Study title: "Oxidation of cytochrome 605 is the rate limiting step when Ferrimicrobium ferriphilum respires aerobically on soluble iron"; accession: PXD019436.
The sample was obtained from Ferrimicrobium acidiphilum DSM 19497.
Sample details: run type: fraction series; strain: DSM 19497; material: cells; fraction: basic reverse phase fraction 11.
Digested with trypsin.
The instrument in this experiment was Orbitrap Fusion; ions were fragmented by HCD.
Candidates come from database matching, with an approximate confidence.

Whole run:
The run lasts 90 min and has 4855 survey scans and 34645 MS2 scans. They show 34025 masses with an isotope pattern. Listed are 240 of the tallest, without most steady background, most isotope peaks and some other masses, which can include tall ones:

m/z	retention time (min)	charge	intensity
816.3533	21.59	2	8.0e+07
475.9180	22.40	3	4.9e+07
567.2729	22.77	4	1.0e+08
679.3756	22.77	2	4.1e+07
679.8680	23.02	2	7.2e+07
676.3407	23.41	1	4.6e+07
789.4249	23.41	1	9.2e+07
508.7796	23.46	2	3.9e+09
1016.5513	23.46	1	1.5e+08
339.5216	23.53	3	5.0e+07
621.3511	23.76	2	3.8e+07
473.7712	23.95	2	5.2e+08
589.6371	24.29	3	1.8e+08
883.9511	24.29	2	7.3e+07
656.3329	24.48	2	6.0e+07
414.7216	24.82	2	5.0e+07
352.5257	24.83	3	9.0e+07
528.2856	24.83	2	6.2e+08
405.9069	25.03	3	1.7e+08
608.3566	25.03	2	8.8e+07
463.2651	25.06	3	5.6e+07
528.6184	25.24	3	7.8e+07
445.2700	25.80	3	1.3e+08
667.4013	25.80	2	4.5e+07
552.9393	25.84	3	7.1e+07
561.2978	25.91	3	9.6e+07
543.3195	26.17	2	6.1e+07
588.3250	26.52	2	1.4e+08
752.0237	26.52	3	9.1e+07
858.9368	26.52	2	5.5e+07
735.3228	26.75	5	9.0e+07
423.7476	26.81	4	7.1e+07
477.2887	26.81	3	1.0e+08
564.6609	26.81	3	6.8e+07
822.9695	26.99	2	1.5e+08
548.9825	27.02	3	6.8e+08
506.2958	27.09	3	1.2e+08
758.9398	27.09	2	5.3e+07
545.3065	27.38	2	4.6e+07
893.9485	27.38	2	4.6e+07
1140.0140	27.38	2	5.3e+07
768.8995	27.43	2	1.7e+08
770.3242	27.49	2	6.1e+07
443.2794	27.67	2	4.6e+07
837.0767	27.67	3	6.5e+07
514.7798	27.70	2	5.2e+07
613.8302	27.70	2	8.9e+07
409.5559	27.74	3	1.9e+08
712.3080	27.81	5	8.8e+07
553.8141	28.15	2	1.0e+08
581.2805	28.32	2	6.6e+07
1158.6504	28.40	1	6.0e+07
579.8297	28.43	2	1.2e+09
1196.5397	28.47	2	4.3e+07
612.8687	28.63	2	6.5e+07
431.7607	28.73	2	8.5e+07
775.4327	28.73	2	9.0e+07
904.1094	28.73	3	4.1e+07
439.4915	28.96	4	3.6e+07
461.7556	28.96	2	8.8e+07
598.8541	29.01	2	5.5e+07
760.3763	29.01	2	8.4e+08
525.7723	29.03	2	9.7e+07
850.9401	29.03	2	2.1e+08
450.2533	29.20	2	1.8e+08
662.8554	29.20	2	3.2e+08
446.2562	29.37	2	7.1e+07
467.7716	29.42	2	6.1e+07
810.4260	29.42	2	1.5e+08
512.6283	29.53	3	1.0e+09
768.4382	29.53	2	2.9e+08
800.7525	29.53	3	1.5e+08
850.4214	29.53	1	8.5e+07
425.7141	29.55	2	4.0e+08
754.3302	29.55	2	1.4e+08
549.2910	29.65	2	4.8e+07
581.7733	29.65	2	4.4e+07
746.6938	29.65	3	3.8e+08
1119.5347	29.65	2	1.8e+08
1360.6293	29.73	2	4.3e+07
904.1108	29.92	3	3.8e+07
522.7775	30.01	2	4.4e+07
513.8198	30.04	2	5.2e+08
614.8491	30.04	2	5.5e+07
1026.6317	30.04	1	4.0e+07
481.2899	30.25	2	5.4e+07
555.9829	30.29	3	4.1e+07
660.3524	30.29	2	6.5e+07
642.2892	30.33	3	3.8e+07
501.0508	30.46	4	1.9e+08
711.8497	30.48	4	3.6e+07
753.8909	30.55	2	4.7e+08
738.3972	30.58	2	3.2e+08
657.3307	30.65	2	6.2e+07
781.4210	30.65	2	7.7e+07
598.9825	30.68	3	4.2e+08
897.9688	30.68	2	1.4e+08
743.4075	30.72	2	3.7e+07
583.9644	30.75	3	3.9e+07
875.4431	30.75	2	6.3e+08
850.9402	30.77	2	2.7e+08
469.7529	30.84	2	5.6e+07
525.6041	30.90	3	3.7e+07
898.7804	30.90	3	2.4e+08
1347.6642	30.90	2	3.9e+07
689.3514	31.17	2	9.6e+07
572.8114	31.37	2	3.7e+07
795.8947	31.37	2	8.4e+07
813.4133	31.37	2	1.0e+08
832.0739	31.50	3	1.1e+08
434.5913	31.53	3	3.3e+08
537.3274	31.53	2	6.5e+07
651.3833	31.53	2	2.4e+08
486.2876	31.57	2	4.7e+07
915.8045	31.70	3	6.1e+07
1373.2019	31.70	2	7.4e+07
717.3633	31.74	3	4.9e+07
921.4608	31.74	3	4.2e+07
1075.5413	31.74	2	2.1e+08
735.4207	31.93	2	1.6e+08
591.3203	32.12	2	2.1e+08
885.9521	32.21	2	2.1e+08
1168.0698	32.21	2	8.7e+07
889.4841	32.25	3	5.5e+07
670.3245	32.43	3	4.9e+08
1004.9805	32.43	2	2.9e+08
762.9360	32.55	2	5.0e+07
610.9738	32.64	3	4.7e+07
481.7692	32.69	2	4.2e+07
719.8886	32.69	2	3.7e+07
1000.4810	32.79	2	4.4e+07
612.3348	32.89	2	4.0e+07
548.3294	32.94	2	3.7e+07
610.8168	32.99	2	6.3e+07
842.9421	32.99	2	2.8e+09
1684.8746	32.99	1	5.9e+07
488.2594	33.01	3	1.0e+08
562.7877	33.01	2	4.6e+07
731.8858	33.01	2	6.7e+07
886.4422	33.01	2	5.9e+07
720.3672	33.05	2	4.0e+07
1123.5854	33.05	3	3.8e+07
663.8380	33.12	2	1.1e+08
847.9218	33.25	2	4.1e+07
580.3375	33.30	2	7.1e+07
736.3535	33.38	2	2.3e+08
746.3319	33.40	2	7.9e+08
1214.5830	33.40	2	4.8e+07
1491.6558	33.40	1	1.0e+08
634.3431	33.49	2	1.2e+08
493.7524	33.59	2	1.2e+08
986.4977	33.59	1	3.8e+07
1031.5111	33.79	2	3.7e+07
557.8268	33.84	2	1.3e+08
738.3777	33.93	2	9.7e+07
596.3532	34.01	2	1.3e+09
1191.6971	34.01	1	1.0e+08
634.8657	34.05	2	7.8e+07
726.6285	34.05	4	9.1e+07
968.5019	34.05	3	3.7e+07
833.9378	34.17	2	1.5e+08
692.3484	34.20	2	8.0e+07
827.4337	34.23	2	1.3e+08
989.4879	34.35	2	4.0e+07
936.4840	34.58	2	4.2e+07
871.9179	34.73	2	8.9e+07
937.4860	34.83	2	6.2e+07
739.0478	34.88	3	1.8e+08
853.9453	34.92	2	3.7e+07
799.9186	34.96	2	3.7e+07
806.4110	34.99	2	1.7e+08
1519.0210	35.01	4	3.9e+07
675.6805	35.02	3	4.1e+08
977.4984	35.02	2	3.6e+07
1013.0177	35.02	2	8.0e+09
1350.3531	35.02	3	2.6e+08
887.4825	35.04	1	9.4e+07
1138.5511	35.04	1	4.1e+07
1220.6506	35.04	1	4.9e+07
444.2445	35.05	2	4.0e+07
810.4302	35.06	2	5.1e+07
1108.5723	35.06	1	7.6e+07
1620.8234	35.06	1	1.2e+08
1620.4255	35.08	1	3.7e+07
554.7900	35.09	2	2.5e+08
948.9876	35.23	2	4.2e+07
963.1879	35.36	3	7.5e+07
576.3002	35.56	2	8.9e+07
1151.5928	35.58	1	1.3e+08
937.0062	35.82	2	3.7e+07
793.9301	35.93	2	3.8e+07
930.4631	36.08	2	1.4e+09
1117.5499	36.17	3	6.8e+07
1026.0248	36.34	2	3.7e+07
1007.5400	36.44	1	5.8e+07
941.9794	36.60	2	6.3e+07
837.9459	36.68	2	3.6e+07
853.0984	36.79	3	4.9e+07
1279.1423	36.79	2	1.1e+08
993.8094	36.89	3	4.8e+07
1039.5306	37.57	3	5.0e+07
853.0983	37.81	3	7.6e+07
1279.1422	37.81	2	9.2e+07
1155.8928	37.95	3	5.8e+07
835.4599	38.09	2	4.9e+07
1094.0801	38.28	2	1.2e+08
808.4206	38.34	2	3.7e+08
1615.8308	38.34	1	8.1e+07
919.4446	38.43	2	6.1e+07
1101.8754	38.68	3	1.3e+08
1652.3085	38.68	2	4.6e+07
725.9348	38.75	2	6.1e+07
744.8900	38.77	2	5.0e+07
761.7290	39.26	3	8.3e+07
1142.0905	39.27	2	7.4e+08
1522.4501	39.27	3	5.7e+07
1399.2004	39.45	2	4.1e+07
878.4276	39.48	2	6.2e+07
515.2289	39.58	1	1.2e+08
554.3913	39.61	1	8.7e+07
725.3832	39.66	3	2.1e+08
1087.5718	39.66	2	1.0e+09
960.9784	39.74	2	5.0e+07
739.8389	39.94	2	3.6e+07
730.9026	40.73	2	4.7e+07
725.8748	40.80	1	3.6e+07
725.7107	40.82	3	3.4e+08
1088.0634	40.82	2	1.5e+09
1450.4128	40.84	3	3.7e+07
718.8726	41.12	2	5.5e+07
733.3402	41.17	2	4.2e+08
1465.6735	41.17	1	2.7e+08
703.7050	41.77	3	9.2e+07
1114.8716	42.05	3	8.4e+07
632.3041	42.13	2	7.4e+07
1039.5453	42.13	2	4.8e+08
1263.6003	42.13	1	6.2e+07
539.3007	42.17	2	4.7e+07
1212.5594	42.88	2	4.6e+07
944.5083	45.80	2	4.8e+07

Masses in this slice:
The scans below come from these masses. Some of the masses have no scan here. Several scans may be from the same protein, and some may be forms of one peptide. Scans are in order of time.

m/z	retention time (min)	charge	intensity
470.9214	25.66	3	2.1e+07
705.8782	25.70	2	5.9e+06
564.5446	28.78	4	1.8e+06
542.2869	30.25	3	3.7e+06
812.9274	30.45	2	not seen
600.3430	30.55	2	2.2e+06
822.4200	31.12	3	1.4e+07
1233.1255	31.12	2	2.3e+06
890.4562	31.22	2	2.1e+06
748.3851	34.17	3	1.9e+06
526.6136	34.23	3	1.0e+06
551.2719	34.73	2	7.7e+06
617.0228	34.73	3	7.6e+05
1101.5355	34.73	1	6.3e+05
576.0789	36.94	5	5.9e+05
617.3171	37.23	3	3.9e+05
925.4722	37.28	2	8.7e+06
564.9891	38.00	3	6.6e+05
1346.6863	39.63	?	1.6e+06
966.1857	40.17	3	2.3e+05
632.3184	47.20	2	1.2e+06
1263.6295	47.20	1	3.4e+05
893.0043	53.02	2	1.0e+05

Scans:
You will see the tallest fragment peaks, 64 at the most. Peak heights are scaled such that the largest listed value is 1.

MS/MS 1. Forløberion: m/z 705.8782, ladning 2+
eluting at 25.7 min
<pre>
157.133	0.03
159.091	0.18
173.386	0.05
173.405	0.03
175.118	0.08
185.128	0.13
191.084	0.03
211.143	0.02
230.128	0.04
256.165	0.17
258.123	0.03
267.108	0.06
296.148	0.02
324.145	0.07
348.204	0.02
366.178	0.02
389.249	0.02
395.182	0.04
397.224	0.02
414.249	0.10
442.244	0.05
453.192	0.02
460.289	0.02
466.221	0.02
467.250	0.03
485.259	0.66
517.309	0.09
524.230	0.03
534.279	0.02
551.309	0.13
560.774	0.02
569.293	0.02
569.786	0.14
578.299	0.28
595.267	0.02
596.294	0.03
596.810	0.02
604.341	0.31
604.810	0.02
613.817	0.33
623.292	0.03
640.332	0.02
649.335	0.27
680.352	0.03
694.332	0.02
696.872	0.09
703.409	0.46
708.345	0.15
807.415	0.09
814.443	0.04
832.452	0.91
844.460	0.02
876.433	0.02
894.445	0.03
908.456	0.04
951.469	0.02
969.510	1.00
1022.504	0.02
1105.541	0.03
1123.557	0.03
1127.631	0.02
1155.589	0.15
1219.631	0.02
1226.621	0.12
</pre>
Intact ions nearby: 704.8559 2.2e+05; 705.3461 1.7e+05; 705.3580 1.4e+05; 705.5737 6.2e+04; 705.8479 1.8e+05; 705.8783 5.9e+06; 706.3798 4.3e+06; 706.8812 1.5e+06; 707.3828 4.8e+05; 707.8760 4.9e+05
Assignment: IAAWHEVSGATIR [99%]
Annotation: a2 at 157.133, immonium W at 159.091, y1 at 175.118, b2 at 185.128, int. AW-CO at 230.128, b3 at 256.165, int. AW at 258.123, int. HE at 267.108, int. WH-CO at 296.148, int. WH at 324.145, int. HEV at 366.178, y3 at 389.249, int. AWH at 395.182, a4 at 414.249, b4 at 442.244, y4 at 460.289, int. AAWH at 466.221, y9^2 at 485.259, y5 at 517.309, y10-H2O^2 at 569.293, y10-NH3^2 at 569.786, y10^2 at 578.299, y6 at 604.341, y11-H2O^2 at 604.810, y11^2 at 613.817, y12-H2O^2 at 640.332, y12^2 at 649.335, a6 at 680.352, parent-H2O^2 at 696.872, y7 at 703.409, b6 at 708.345, b7 at 807.415, y8-H2O at 814.443, y8 at 832.452, b8-H2O at 876.433, b8 at 894.445, b9 at 951.469, y9 at 969.510, b10 at 1022.504, b11-H2O at 1105.541, b11 at 1123.557, y10 at 1155.589, y11 at 1226.621

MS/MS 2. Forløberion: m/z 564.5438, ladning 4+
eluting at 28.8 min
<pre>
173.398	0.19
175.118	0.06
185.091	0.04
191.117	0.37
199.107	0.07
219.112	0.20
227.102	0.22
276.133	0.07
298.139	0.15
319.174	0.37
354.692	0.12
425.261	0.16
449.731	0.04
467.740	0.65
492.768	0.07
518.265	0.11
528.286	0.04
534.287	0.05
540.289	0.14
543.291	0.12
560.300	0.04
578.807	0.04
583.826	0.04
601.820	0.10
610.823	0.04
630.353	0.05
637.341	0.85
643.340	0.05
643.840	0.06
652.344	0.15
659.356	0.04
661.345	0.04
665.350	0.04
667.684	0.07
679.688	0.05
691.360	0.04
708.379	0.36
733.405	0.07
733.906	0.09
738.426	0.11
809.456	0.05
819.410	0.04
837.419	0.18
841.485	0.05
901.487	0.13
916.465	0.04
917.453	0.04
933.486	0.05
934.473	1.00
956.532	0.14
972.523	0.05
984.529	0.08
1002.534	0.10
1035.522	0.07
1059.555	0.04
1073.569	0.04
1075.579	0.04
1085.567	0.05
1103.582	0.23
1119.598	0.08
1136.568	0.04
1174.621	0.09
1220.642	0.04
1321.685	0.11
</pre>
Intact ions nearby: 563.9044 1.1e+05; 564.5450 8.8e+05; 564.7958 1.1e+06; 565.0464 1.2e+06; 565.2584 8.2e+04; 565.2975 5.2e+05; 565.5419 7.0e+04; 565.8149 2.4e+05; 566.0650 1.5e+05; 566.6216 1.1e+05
Assignment: FAGLNRPSIYTTPEAPDLHR [99%]
Annotation: y1 at 175.118, int. PS at 185.091, a2 at 191.117, int. TP at 199.107, b2 at 219.112, int. PE at 227.102, b3 at 276.133, int. PEA at 298.139, y5^2 at 319.174, y6^2 at 354.692, y3 at 425.261, y8^2 at 467.740, y9^2 at 518.265, y4 at 540.289, b10^2 at 560.300, b11-H2O^2 at 601.820, b11^2 at 610.823, y5 at 637.341, b12-H2O^2 at 652.344, b6 at 659.356, b12^2 at 661.345, y18^3 at 679.688, y6 at 708.379, y7-H2O at 819.410, y7 at 837.419, y8-H2O at 916.465, y8-NH3 at 917.453, y8 at 934.473, b9 at 956.532, y9 at 1035.522, b10 at 1119.598, y10 at 1136.568, b11 at 1220.642, b12 at 1321.685

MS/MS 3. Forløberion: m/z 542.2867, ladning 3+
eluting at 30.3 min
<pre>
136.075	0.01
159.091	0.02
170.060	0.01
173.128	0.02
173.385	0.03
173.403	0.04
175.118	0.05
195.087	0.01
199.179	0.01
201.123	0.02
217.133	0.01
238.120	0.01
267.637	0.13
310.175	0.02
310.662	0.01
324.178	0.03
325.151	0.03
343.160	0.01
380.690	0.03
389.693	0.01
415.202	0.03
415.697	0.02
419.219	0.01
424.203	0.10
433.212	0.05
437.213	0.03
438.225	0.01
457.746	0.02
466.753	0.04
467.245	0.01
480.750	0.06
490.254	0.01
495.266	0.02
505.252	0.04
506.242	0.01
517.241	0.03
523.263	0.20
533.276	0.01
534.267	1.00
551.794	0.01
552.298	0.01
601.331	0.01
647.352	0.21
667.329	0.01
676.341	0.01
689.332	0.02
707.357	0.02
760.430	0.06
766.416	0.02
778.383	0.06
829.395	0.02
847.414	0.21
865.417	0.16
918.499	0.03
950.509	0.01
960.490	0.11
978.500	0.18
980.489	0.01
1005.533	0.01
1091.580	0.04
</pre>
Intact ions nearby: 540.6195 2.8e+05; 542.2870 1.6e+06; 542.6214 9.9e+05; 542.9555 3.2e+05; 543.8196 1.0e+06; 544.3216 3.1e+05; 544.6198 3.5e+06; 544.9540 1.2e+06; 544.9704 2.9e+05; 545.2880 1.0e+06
Assignment: GHTQVPSASLIPFDR [99%]
Annotation: int. SL-CO at 173.128, y1 at 175.118, b2 at 195.087, int. SL at 201.123, y4^2 at 267.637, b6^2 at 310.662, y5^2 at 324.178, int. PSAS at 343.160, b8-H2O^2 at 380.690, b8^2 at 389.693, b9-H2O^2 at 424.203, b9^2 at 433.212, y3 at 437.213, b10-H2O^2 at 480.750, a5 at 495.266, b5-H2O at 505.252, b5-NH3 at 506.242, y4-NH3 at 517.241, b5 at 523.263, y4 at 534.267, y10^2 at 551.794, y10^2 iso1 at 552.298, y11^2 at 601.331, y5 at 647.352, b7-H2O at 689.332, y6 at 760.430, b8 at 778.383, b9-H2O at 847.414, b9 at 865.417, y8 at 918.499, a10 at 950.509, b10-H2O at 960.490, b10 at 978.500, y9 at 1005.533, b11 at 1091.580

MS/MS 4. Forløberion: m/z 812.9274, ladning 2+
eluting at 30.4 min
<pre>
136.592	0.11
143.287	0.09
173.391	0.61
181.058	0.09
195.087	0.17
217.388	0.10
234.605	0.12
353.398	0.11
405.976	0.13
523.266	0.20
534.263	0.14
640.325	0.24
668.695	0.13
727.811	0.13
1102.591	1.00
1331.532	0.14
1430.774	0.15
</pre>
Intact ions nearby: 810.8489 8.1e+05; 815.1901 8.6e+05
Same neutral mass as scan 3, in a different charge state and at about the same time. The peaks in common include scan 3's b2, b5 and y4.
Assignment: GHTQVPSASLIPFDR [60%]
Annotation: b2 at 195.087, b5 at 523.266, y4 at 534.263, y10 at 1102.591, y13 at 1430.774

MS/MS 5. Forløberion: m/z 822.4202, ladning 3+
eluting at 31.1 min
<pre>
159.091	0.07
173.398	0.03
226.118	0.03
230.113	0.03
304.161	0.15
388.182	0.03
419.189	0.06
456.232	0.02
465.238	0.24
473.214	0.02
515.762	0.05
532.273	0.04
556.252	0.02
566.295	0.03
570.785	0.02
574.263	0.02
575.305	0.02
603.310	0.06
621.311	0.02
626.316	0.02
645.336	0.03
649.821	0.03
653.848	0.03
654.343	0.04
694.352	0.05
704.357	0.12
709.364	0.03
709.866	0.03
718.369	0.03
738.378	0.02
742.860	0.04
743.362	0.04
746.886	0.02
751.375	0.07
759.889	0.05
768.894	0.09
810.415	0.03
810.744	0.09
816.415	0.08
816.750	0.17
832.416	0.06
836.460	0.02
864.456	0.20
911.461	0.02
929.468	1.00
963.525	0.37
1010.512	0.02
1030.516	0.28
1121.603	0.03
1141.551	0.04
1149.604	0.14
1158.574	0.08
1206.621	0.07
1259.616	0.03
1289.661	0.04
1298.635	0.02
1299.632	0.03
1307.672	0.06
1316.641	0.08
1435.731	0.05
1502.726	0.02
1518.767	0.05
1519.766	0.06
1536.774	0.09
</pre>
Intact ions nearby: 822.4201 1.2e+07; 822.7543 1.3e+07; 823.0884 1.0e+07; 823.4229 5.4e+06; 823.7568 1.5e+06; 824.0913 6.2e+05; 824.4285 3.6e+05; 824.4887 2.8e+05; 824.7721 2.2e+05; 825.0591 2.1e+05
Assignment: VTDLHQGIVWGTQTPQTAIDER [99%]
Annotation: immonium W at 159.091, int. PQ at 226.118, int. TQ at 230.113, y2 at 304.161, int. GTQT at 388.182, y3 at 419.189, y8-H2O^2 at 456.232, y8^2 at 465.238, int. WGTQ at 473.214, y9^2 at 515.762, y4 at 532.273, b5 at 566.295, y10-H2O^2 at 570.785, b10^2 at 575.305, y5 at 603.310, y11-H2O^2 at 621.311, int. PQTAID at 626.316, b12-H2O^2 at 645.336, y12-H2O^2 at 649.821, b12^2 at 654.343, b6 at 694.352, y6 at 704.357, b13-H2O^2 at 709.364, b13-H2O^2 iso1 at 709.866, b13^2 at 718.369, y13-H2O^2 at 742.860, y13-H2O^2 iso1 at 743.362, b7 at 751.375, b14-H2O^2 at 759.889, b14^2 at 768.894, parent-H2O^3 at 816.415, parent-NH3^3 at 816.750, y7 at 832.416, a8 at 836.460, b8 at 864.456, y8-H2O at 911.461, y8 at 929.468, b9 at 963.525, y9 at 1030.516, a10 at 1121.603, y10-NH3 at 1141.551, b10 at 1149.604, y10 at 1158.574, b11 at 1206.621, y11 at 1259.616, b12-H2O at 1289.661, y12-H2O at 1298.635, y12-H2O iso1 at 1299.632, b12 at 1307.672, y12 at 1316.641, b13 at 1435.731, y13 at 1502.726, b14-H2O at 1518.767, b14-NH3 at 1519.766, b14 at 1536.774

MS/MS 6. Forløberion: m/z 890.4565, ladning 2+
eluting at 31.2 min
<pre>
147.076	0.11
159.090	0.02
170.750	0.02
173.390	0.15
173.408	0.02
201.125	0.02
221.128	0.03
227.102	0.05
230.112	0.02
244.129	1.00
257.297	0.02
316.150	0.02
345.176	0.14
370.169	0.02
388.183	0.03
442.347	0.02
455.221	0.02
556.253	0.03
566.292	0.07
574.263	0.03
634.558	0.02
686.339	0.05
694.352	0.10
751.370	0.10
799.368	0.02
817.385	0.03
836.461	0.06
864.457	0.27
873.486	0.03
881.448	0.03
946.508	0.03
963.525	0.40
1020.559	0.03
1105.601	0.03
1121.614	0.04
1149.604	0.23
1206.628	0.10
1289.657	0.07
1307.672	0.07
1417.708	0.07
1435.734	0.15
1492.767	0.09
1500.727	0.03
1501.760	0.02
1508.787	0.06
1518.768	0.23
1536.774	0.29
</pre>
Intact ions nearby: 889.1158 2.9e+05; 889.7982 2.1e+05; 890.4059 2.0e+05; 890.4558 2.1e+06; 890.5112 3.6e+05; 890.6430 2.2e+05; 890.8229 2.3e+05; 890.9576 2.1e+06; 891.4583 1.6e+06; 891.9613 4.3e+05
Relative to scan 5, the neutral mass is about 685.34 Da lighter. Recurring here: scan 5's b7, b8, b9, b10, b11, b12, b13 and b14. Shifted by that mass: scan 5's y7 to 147.076 (y1 here), y8 to 244.129 (y2 here), y9 to 345.176 (y3 here), y13 to 817.385 (y7 here).
Assignment: VTDLHQGIVWGTQTPQ [99%]
Annotation: y1 at 147.076, immonium W at 159.090, b2 at 201.125, y2-NH3 at 227.102, int. TQ at 230.112, y2 at 244.129, b3 at 316.150, y3 at 345.176, int. GTQT at 388.183, y4-H2O at 455.221, b5 at 566.292, b6 at 694.352, b7 at 751.370, y7-H2O at 799.368, y7 at 817.385, a8 at 836.461, b8 at 864.457, parent-H2O^2 at 881.448, b9-NH3 at 946.508, b9 at 963.525, a10 at 1121.614, b10 at 1149.604, b11 at 1206.628, b12-H2O at 1289.657, b12 at 1307.672, b13-H2O at 1417.708, b13 at 1435.734, a14 at 1508.787, b14-H2O at 1518.768, b14 at 1536.774

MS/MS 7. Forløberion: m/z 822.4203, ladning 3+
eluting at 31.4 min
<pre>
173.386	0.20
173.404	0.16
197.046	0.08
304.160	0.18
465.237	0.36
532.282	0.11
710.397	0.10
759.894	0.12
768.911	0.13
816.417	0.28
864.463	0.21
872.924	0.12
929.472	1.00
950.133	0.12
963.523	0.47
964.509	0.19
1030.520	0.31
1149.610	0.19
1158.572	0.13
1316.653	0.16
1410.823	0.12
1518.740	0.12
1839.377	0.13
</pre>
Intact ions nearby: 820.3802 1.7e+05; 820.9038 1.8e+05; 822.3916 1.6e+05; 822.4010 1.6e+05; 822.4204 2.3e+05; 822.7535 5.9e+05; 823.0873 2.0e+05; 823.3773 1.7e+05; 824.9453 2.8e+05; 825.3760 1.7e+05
The same precursor as scan 5 and at about the same time. Recurring here: scan 5's b10, y2, y4, y8, y8^2, y9, y10 and y12.
Assignment: VTDLHQGIVWGTQTPQTAIDER [90%]
Annotation: y2 at 304.160, y8^2 at 465.237, y4 at 532.282, b14-H2O^2 at 759.894, parent-H2O^3 at 816.417, b8 at 864.463, b16-NH3^2 at 872.924, y8 at 929.472, b9 at 963.523, y9 at 1030.520, b10 at 1149.610, y10 at 1158.572, y12 at 1316.653, b14-H2O at 1518.740

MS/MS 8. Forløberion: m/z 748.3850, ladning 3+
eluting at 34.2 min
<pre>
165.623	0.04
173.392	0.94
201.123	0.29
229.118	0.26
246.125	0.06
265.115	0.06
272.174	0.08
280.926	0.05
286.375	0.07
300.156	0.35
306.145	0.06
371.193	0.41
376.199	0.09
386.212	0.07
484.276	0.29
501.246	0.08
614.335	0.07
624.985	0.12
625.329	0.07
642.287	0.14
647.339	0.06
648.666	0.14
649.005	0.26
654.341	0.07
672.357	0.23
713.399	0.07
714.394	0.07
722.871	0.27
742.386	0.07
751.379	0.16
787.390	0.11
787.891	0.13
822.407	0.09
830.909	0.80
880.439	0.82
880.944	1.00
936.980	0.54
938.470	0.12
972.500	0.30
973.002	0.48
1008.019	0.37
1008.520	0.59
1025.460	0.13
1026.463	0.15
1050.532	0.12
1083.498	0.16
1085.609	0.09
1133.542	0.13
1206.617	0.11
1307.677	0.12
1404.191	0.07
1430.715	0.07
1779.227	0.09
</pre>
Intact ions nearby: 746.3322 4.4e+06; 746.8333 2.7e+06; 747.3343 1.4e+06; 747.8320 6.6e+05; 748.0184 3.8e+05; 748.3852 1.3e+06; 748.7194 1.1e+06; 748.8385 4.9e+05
Assignment: DLAALVSEHTGVGIQ[Deamidated]HLDNPR [85%]
Annotation: a2 at 201.123, b2 at 229.118, y2 at 272.174, b3 at 300.156, b4 at 371.193, y6^2 at 376.199, y3 at 386.212, b5 at 484.276, y4 at 501.246, y5 at 614.335, y18^3 at 648.666, y18^3 iso1 at 649.005, y12^2 at 654.341, y13^2 at 722.871, parent-H2O^3 at 742.386, y6 at 751.379, y14^2 at 787.390, y14^2 iso1 at 787.891, y15-NH3^2 at 822.407, y15^2 at 830.909, y7 at 880.439, y17^2 at 936.980, y18^2 at 972.500, y18^2 iso1 at 973.002, y19^2 at 1008.019, y19^2 iso1 at 1008.520, y9 at 1050.532, y11 at 1206.617, y12 at 1307.677

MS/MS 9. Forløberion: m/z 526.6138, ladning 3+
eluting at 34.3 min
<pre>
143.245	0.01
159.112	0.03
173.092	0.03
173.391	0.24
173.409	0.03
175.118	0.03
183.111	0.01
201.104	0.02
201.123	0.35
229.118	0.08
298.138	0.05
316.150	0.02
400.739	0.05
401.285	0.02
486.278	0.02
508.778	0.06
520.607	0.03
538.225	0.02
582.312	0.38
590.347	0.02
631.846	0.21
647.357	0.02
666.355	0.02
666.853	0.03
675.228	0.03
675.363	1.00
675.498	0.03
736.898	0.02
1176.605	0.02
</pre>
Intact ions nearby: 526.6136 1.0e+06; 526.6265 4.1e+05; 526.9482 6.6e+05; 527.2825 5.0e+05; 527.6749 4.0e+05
Assignment: DLSVFTDRNELLR [99%]
Annotation: y1 at 175.118, a2 at 201.123, b2 at 229.118, b3-H2O at 298.138, b3 at 316.150, y6^2 at 400.739, y3 at 401.285, y8^2 at 508.778, parent-H2O^3 at 520.607, y9^2 at 582.312, y10^2 at 631.846, y11-H2O^2 at 666.355, y11-NH3^2 at 666.853, y11^2 at 675.363

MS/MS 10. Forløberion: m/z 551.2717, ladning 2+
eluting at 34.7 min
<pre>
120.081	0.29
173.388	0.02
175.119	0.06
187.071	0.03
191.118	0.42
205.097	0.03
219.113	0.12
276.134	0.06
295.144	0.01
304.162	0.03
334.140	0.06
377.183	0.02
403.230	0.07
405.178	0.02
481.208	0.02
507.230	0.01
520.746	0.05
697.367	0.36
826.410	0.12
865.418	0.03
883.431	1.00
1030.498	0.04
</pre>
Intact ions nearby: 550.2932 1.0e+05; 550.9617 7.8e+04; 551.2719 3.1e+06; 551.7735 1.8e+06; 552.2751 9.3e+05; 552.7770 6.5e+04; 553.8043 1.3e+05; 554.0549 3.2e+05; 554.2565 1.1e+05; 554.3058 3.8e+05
Assignment: AFGEFFVER [99%]
Annotation: immonium F at 120.081, y1 at 175.119, int. GE at 187.071, a2 at 191.118, int. FG at 205.097, b2 at 219.113, b3 at 276.134, int. FF at 295.144, y2 at 304.162, int. FGE at 334.140, a4 at 377.183, y3 at 403.230, b4 at 405.178, int. FGEF at 481.208, y5 at 697.367, y6 at 826.410, y7-H2O at 865.418, y7 at 883.431, y8 at 1030.498

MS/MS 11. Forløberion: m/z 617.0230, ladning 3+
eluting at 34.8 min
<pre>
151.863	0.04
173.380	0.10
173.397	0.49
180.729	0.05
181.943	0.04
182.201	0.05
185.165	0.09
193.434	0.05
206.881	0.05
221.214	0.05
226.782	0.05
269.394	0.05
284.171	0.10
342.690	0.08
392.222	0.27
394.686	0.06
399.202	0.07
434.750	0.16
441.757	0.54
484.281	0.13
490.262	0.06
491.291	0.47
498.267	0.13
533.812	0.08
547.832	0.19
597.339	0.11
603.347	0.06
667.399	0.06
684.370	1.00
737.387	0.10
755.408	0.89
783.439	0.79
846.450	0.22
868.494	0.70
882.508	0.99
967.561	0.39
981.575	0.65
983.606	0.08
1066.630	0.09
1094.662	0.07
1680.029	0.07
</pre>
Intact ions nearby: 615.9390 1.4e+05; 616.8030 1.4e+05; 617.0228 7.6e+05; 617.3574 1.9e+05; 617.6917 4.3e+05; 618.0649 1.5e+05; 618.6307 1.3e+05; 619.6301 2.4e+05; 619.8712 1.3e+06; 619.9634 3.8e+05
Assignment: RLEGVEVVVLASVVDHK [99%]
Annotation: y2 at 284.171, b6^2 at 342.690, b7^2 at 392.222, y3 at 399.202, y8^2 at 434.750, b8^2 at 441.757, y9^2 at 484.281, b9^2 at 491.291, y4 at 498.267, y10^2 at 533.812, b10^2 at 547.832, y5 at 597.339, b13-H2O^2 at 667.399, b6 at 684.370, y7 at 755.408, b7 at 783.439, y8 at 868.494, b8 at 882.508, y9 at 967.561, b9 at 981.575, y10 at 1066.630, b10 at 1094.662

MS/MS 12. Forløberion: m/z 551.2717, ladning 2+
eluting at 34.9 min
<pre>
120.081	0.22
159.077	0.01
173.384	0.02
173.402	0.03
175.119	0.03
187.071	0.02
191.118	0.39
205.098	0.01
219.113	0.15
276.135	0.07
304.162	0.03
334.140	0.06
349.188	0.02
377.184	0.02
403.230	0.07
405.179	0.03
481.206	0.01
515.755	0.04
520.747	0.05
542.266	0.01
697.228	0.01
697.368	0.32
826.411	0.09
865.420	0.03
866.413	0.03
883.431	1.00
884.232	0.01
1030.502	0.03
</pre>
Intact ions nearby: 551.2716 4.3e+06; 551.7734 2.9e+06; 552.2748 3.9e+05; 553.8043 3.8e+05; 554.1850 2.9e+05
The same precursor as scan 10 and at about the same time. The peaks in common include that scan's b4, y1, y2, y3, y5, y6, y7 and y8.
Assignment: AFGEFFVER [99%]
Annotation: immonium F at 120.081, int. GE-CO at 159.077, y1 at 175.119, int. GE at 187.071, a2 at 191.118, int. FG at 205.098, b2 at 219.113, b3 at 276.135, y2 at 304.162, int. FGE at 334.140, y5^2 at 349.188, a4 at 377.184, y3 at 403.230, b4 at 405.179, int. FGEF at 481.206, y8^2 at 515.755, parent-H2O^2 at 542.266, y5 at 697.368, y6 at 826.411, y7-H2O at 865.420, y7-NH3 at 866.413, y7 at 883.431, y8 at 1030.502

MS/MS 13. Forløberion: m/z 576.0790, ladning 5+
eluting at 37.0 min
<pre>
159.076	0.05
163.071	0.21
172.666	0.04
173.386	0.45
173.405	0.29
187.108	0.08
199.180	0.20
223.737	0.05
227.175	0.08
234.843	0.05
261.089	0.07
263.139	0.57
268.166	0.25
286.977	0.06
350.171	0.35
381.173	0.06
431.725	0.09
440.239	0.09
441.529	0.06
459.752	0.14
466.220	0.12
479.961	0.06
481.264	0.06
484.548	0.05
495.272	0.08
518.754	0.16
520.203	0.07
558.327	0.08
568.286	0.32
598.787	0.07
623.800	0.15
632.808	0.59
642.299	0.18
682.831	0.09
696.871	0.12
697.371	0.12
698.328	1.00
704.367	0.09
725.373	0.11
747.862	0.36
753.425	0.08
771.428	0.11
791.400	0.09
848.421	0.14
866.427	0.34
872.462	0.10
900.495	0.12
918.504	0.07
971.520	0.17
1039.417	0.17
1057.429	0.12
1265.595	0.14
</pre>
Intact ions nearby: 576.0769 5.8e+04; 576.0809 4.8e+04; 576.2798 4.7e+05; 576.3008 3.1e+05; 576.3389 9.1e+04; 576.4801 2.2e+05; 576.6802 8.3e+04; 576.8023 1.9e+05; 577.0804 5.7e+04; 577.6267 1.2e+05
Assignment: LLADMLHDGTESVVMEVSSHGIDQHR [90%]
Annotation: int. GT at 159.076, int. SV at 187.108, a2 at 199.180, b2 at 227.175, int. ME at 261.089, y7^2 at 431.725, y3 at 440.239, y9^2 at 518.754, y10^2 at 568.286, b11^2 at 598.787, y11-H2O^2 at 623.800, y11^2 at 632.808, b12^2 at 642.299, b13-H2O^2 at 682.831, y12^2 at 698.328, y6 at 725.373, y13^2 at 747.862, b12-H2O at 1265.595

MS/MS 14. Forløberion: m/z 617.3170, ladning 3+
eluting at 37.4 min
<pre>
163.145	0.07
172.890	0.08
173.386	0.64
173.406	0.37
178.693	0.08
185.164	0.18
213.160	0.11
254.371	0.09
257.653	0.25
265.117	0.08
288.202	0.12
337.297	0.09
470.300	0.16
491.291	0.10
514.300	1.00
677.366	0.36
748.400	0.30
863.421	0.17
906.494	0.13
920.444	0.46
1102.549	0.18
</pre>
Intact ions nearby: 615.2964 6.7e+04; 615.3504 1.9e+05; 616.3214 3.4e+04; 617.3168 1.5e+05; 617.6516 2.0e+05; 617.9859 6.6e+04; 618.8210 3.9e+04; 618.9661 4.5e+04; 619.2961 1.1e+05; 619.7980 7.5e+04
Assignment: LVTGVIDTMGDAYPELR [99%]
Annotation: a2 at 185.164, b2 at 213.160, y4^2 at 257.653, y2 at 288.202, b5 at 470.300, y4 at 514.300, y5 at 677.366, y6 at 748.400, y7 at 863.421, y8 at 920.444, b11 at 1102.549

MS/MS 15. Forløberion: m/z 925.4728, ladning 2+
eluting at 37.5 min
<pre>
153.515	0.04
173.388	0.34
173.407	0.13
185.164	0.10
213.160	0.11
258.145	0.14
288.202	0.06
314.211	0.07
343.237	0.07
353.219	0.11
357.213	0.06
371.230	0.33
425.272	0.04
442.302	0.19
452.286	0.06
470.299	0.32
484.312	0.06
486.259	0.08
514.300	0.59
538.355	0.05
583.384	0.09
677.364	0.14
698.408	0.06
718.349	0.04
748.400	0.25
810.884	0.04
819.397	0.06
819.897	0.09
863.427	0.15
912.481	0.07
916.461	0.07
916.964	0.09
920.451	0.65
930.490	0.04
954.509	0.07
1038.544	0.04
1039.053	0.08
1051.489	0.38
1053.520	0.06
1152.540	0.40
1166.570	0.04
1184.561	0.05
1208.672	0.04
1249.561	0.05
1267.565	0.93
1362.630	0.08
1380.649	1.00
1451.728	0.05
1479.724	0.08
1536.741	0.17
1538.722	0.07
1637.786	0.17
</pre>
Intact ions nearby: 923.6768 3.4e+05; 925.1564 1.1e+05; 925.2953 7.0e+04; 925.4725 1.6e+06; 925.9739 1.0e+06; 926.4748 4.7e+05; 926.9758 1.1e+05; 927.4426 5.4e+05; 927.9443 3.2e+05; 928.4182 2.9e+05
Same neutral mass as scan 14, in a different charge state and at about the same time. Shared peaks include that scan's b2, b5, y2, y4, y5, y6, y7 and y8.
Assignment: LVTGVIDTMGDAYPELR [99%]
Annotation: a2 at 185.164, b2 at 213.160, int. VTG at 258.145, y2 at 288.202, b3 at 314.211, a4 at 343.237, b4-H2O at 353.219, int. VTGV at 357.213, b4 at 371.230, a5 at 442.302, b5-H2O at 452.286, b5 at 470.299, y4 at 514.300, b6 at 583.384, y5 at 677.364, b7 at 698.408, y6 at 748.400, y15-NH3^2 at 810.884, y15^2 at 819.397, y15^2 iso1 at 819.897, y7 at 863.427, b9-H2O at 912.481, parent-H2O^2 at 916.461, parent-NH3^2 at 916.964, y8 at 920.451, b9 at 930.490, y9 at 1051.489, y10 at 1152.540, y11-H2O at 1249.561, y11 at 1267.565, y12-H2O at 1362.630, y12 at 1380.649, y13 at 1479.724, y14 at 1536.741, y15 at 1637.786

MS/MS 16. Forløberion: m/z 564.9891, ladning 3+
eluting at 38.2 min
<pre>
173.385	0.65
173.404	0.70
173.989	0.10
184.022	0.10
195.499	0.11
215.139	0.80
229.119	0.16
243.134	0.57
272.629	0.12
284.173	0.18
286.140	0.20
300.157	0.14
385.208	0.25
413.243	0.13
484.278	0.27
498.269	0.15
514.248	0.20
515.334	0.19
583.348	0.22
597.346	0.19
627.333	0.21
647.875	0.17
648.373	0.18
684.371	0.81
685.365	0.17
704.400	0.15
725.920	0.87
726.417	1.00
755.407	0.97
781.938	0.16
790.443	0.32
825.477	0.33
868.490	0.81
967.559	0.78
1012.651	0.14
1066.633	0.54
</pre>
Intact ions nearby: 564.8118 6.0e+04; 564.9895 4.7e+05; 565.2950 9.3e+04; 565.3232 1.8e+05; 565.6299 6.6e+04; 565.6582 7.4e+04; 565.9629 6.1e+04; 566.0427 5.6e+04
Relative to scan 11, this peptide measures about 156.10 Da lighter. The peaks in common include that scan's y2, y4, y5, y7, y8, y9, y9^2 and y10. Moved by the same mass: scan 11's b7 to 627.333 (b6 here), b9 to 825.477 (b8 here).
Assignment: LEGVEVVVLASVVDHK [99%]
Annotation: a2 at 215.139, int. VE at 229.119, b2 at 243.134, y2 at 284.173, int. EGV at 286.140, b3 at 300.157, int. GVEV at 385.208, y9^2 at 484.278, y4 at 498.269, y11^2 at 583.348, y5 at 597.346, b6 at 627.333, y12^2 at 647.875, y12^2 iso1 at 648.373, y6 at 684.371, y14^2 at 725.920, y14^2 iso1 at 726.417, y7 at 755.407, y15-NH3^2 at 781.938, y15^2 at 790.443, b8 at 825.477, y8 at 868.490, y9 at 967.559, y10 at 1066.633

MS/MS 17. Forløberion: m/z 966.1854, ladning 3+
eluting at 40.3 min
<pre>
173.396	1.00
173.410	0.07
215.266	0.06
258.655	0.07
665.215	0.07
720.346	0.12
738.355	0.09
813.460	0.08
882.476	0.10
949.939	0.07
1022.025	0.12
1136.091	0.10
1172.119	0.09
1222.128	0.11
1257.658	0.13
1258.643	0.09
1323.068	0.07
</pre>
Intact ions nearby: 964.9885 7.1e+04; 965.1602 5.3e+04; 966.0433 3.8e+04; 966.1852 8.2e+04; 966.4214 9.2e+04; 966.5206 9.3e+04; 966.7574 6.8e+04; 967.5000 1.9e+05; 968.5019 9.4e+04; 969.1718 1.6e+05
Assignment: VALVATAIDPELHPAN[Deamidated]EVLEPVASAVGGR [50%]
Annotation: y9 at 813.460, y20^2 at 1022.025, y22^2 at 1136.091, y24^2 at 1222.128, y25^2 at 1257.658

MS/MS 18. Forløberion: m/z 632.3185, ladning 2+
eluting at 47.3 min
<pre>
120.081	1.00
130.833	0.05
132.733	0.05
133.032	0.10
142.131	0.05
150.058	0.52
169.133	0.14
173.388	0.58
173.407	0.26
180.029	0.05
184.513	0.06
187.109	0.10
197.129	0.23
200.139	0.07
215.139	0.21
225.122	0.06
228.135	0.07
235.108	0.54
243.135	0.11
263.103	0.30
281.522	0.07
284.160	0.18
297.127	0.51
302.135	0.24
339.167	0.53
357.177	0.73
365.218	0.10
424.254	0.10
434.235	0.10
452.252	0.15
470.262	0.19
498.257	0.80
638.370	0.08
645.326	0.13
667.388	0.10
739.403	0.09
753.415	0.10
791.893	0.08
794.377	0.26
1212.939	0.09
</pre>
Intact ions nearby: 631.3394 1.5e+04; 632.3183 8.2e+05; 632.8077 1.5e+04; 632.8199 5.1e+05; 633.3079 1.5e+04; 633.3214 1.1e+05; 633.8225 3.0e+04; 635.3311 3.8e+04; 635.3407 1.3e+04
Assignment: EINLPVSVDFM [99%]
Annotation: immonium F at 120.081, y1 at 150.058, int. PV-CO at 169.133, int. VS at 187.109, int. PV at 197.129, int. IN-CO at 200.139, a2 at 215.139, b2-H2O at 225.122, int. IN at 228.135, int. DF-CO at 235.108, b2 at 243.135, int. DF at 263.103, int. PVS at 284.160, y2 at 297.127, int. SVD at 302.135, b3-H2O at 339.167, b3 at 357.177, int. NLPV at 424.254, b4-H2O at 452.252, b4 at 470.262, int. PVSVD at 498.257, int. PVSVDF at 645.326, b7 at 753.415, y7 at 794.377

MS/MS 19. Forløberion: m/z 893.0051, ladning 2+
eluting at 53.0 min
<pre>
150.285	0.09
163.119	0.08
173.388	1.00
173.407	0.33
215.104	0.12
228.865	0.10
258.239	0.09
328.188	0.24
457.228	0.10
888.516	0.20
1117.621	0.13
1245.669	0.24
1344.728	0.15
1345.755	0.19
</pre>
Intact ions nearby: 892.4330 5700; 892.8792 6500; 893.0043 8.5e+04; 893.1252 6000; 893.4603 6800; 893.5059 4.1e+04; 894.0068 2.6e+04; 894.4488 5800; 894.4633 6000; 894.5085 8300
Assignment: DVILVEDIIESGLTLR [90%]
Annotation: b2 at 215.104, b3 at 328.188, int. LVED at 457.228, y8 at 888.516, y11 at 1245.669, y12 at 1344.728

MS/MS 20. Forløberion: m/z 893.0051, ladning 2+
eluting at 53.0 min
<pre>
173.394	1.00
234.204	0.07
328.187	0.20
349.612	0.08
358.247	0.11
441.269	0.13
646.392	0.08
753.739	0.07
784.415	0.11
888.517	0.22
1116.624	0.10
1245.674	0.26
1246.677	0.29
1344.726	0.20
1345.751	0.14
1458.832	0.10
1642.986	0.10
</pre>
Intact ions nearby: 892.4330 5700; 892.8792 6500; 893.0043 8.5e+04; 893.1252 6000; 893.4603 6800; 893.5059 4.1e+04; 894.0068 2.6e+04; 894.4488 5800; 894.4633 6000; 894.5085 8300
Same precursor as scan 19 and at about the same time. Shared peaks include scan 19's b3, y8, y11 and y12.
Assignment: DVILVEDIIESGLTLR [90%]
Annotation: b3 at 328.187, b4 at 441.269, y6 at 646.392, b7 at 784.415, y8 at 888.517, y10 at 1116.624, y11 at 1245.674, y11 iso1 at 1246.677, y12 at 1344.726

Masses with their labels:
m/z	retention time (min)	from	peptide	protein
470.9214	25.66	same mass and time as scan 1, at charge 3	IAAWHEVSGATIR	NAD dependent epimerase/dehydratase family protein (A0A0D8FYD1)
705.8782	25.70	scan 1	IAAWHEVSGATIR	NAD dependent epimerase/dehydratase family protein (A0A0D8FYD1)
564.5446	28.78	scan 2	FAGLNRPSIYTTPEAPDLHR	murE1
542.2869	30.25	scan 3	GHTQVPSASLIPFDR	alaS
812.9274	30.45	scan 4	GHTQVPSASLIPFDR (uncertain)	alaS, if the peptide is right
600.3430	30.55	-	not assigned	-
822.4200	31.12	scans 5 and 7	VTDLHQGIVWGTQTPQTAIDER	NAD dependent epimerase/dehydratase family protein (A0A0D8FYD1)
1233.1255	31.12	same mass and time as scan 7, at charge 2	VTDLHQGIVWGTQTPQTAIDER	NAD dependent epimerase/dehydratase family protein (A0A0D8FYD1)
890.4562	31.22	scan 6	VTDLHQGIVWGTQTPQ	NAD dependent epimerase/dehydratase family protein (A0A0D8FYD1)
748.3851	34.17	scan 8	DLAALVSEHTGVGIQ[Deamidated]HLDNPR	NAD dependent epimerase/dehydratase family protein (A0A0D8FYD1)
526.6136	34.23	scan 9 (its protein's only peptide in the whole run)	DLSVFTDRNELLR	cph22 (rests on one peptide)
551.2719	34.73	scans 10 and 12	AFGEFFVER	alaS
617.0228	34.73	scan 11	RLEGVEVVVLASVVDHK	alaS
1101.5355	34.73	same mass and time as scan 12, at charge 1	AFGEFFVER	alaS
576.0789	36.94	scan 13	LLADMLHDGTESVVMEVSSHGIDQHR	murE1
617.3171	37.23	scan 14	LVTGVIDTMGDAYPELR	alaS
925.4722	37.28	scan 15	LVTGVIDTMGDAYPELR	alaS
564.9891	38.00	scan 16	LEGVEVVVLASVVDHK	alaS
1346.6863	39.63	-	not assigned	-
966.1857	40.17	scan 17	VALVATAIDPELHPAN[Deamidated]EVLEPVASAVGGR (uncertain)	alaS, if the peptide is right
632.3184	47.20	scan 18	EINLPVSVDFM	hpt
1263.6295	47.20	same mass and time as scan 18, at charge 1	EINLPVSVDFM	hpt
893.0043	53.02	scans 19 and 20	DVILVEDIIESGLTLR	hpt

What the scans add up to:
- Scans 1, 5, 6, 7 and 8: 4 peptides of NAD dependent epimerase/dehydratase family protein (FEAC_10160, A0A0D8FYD1). These scans cover residues 30-42, 184-205 and 283-303 of its 365 residues.
- Scans 2 and 13: 2 peptides of UDP-N-acetylmuramyl-tripeptide synthetase (murE1, A0A0D8FYN7). These scans cover residues 161-206 of its 506 residues.
- Scans 3, 10, 11, 12, 14, 15 and 16: 5 peptides of Alanine--tRNA ligase (alaS, A0A0D8FXD1). These scans cover residues 9-32, 324-340 and 777-793 of its 855 residues. Scans 4 and 17 may belong here too.
- Scans 18, 19 and 20: 2 peptides of Hypoxanthine phosphoribosyltransferase (hpt, A0A0D8FUN1). These scans cover residues 59-69 and 98-113 of its 181 residues.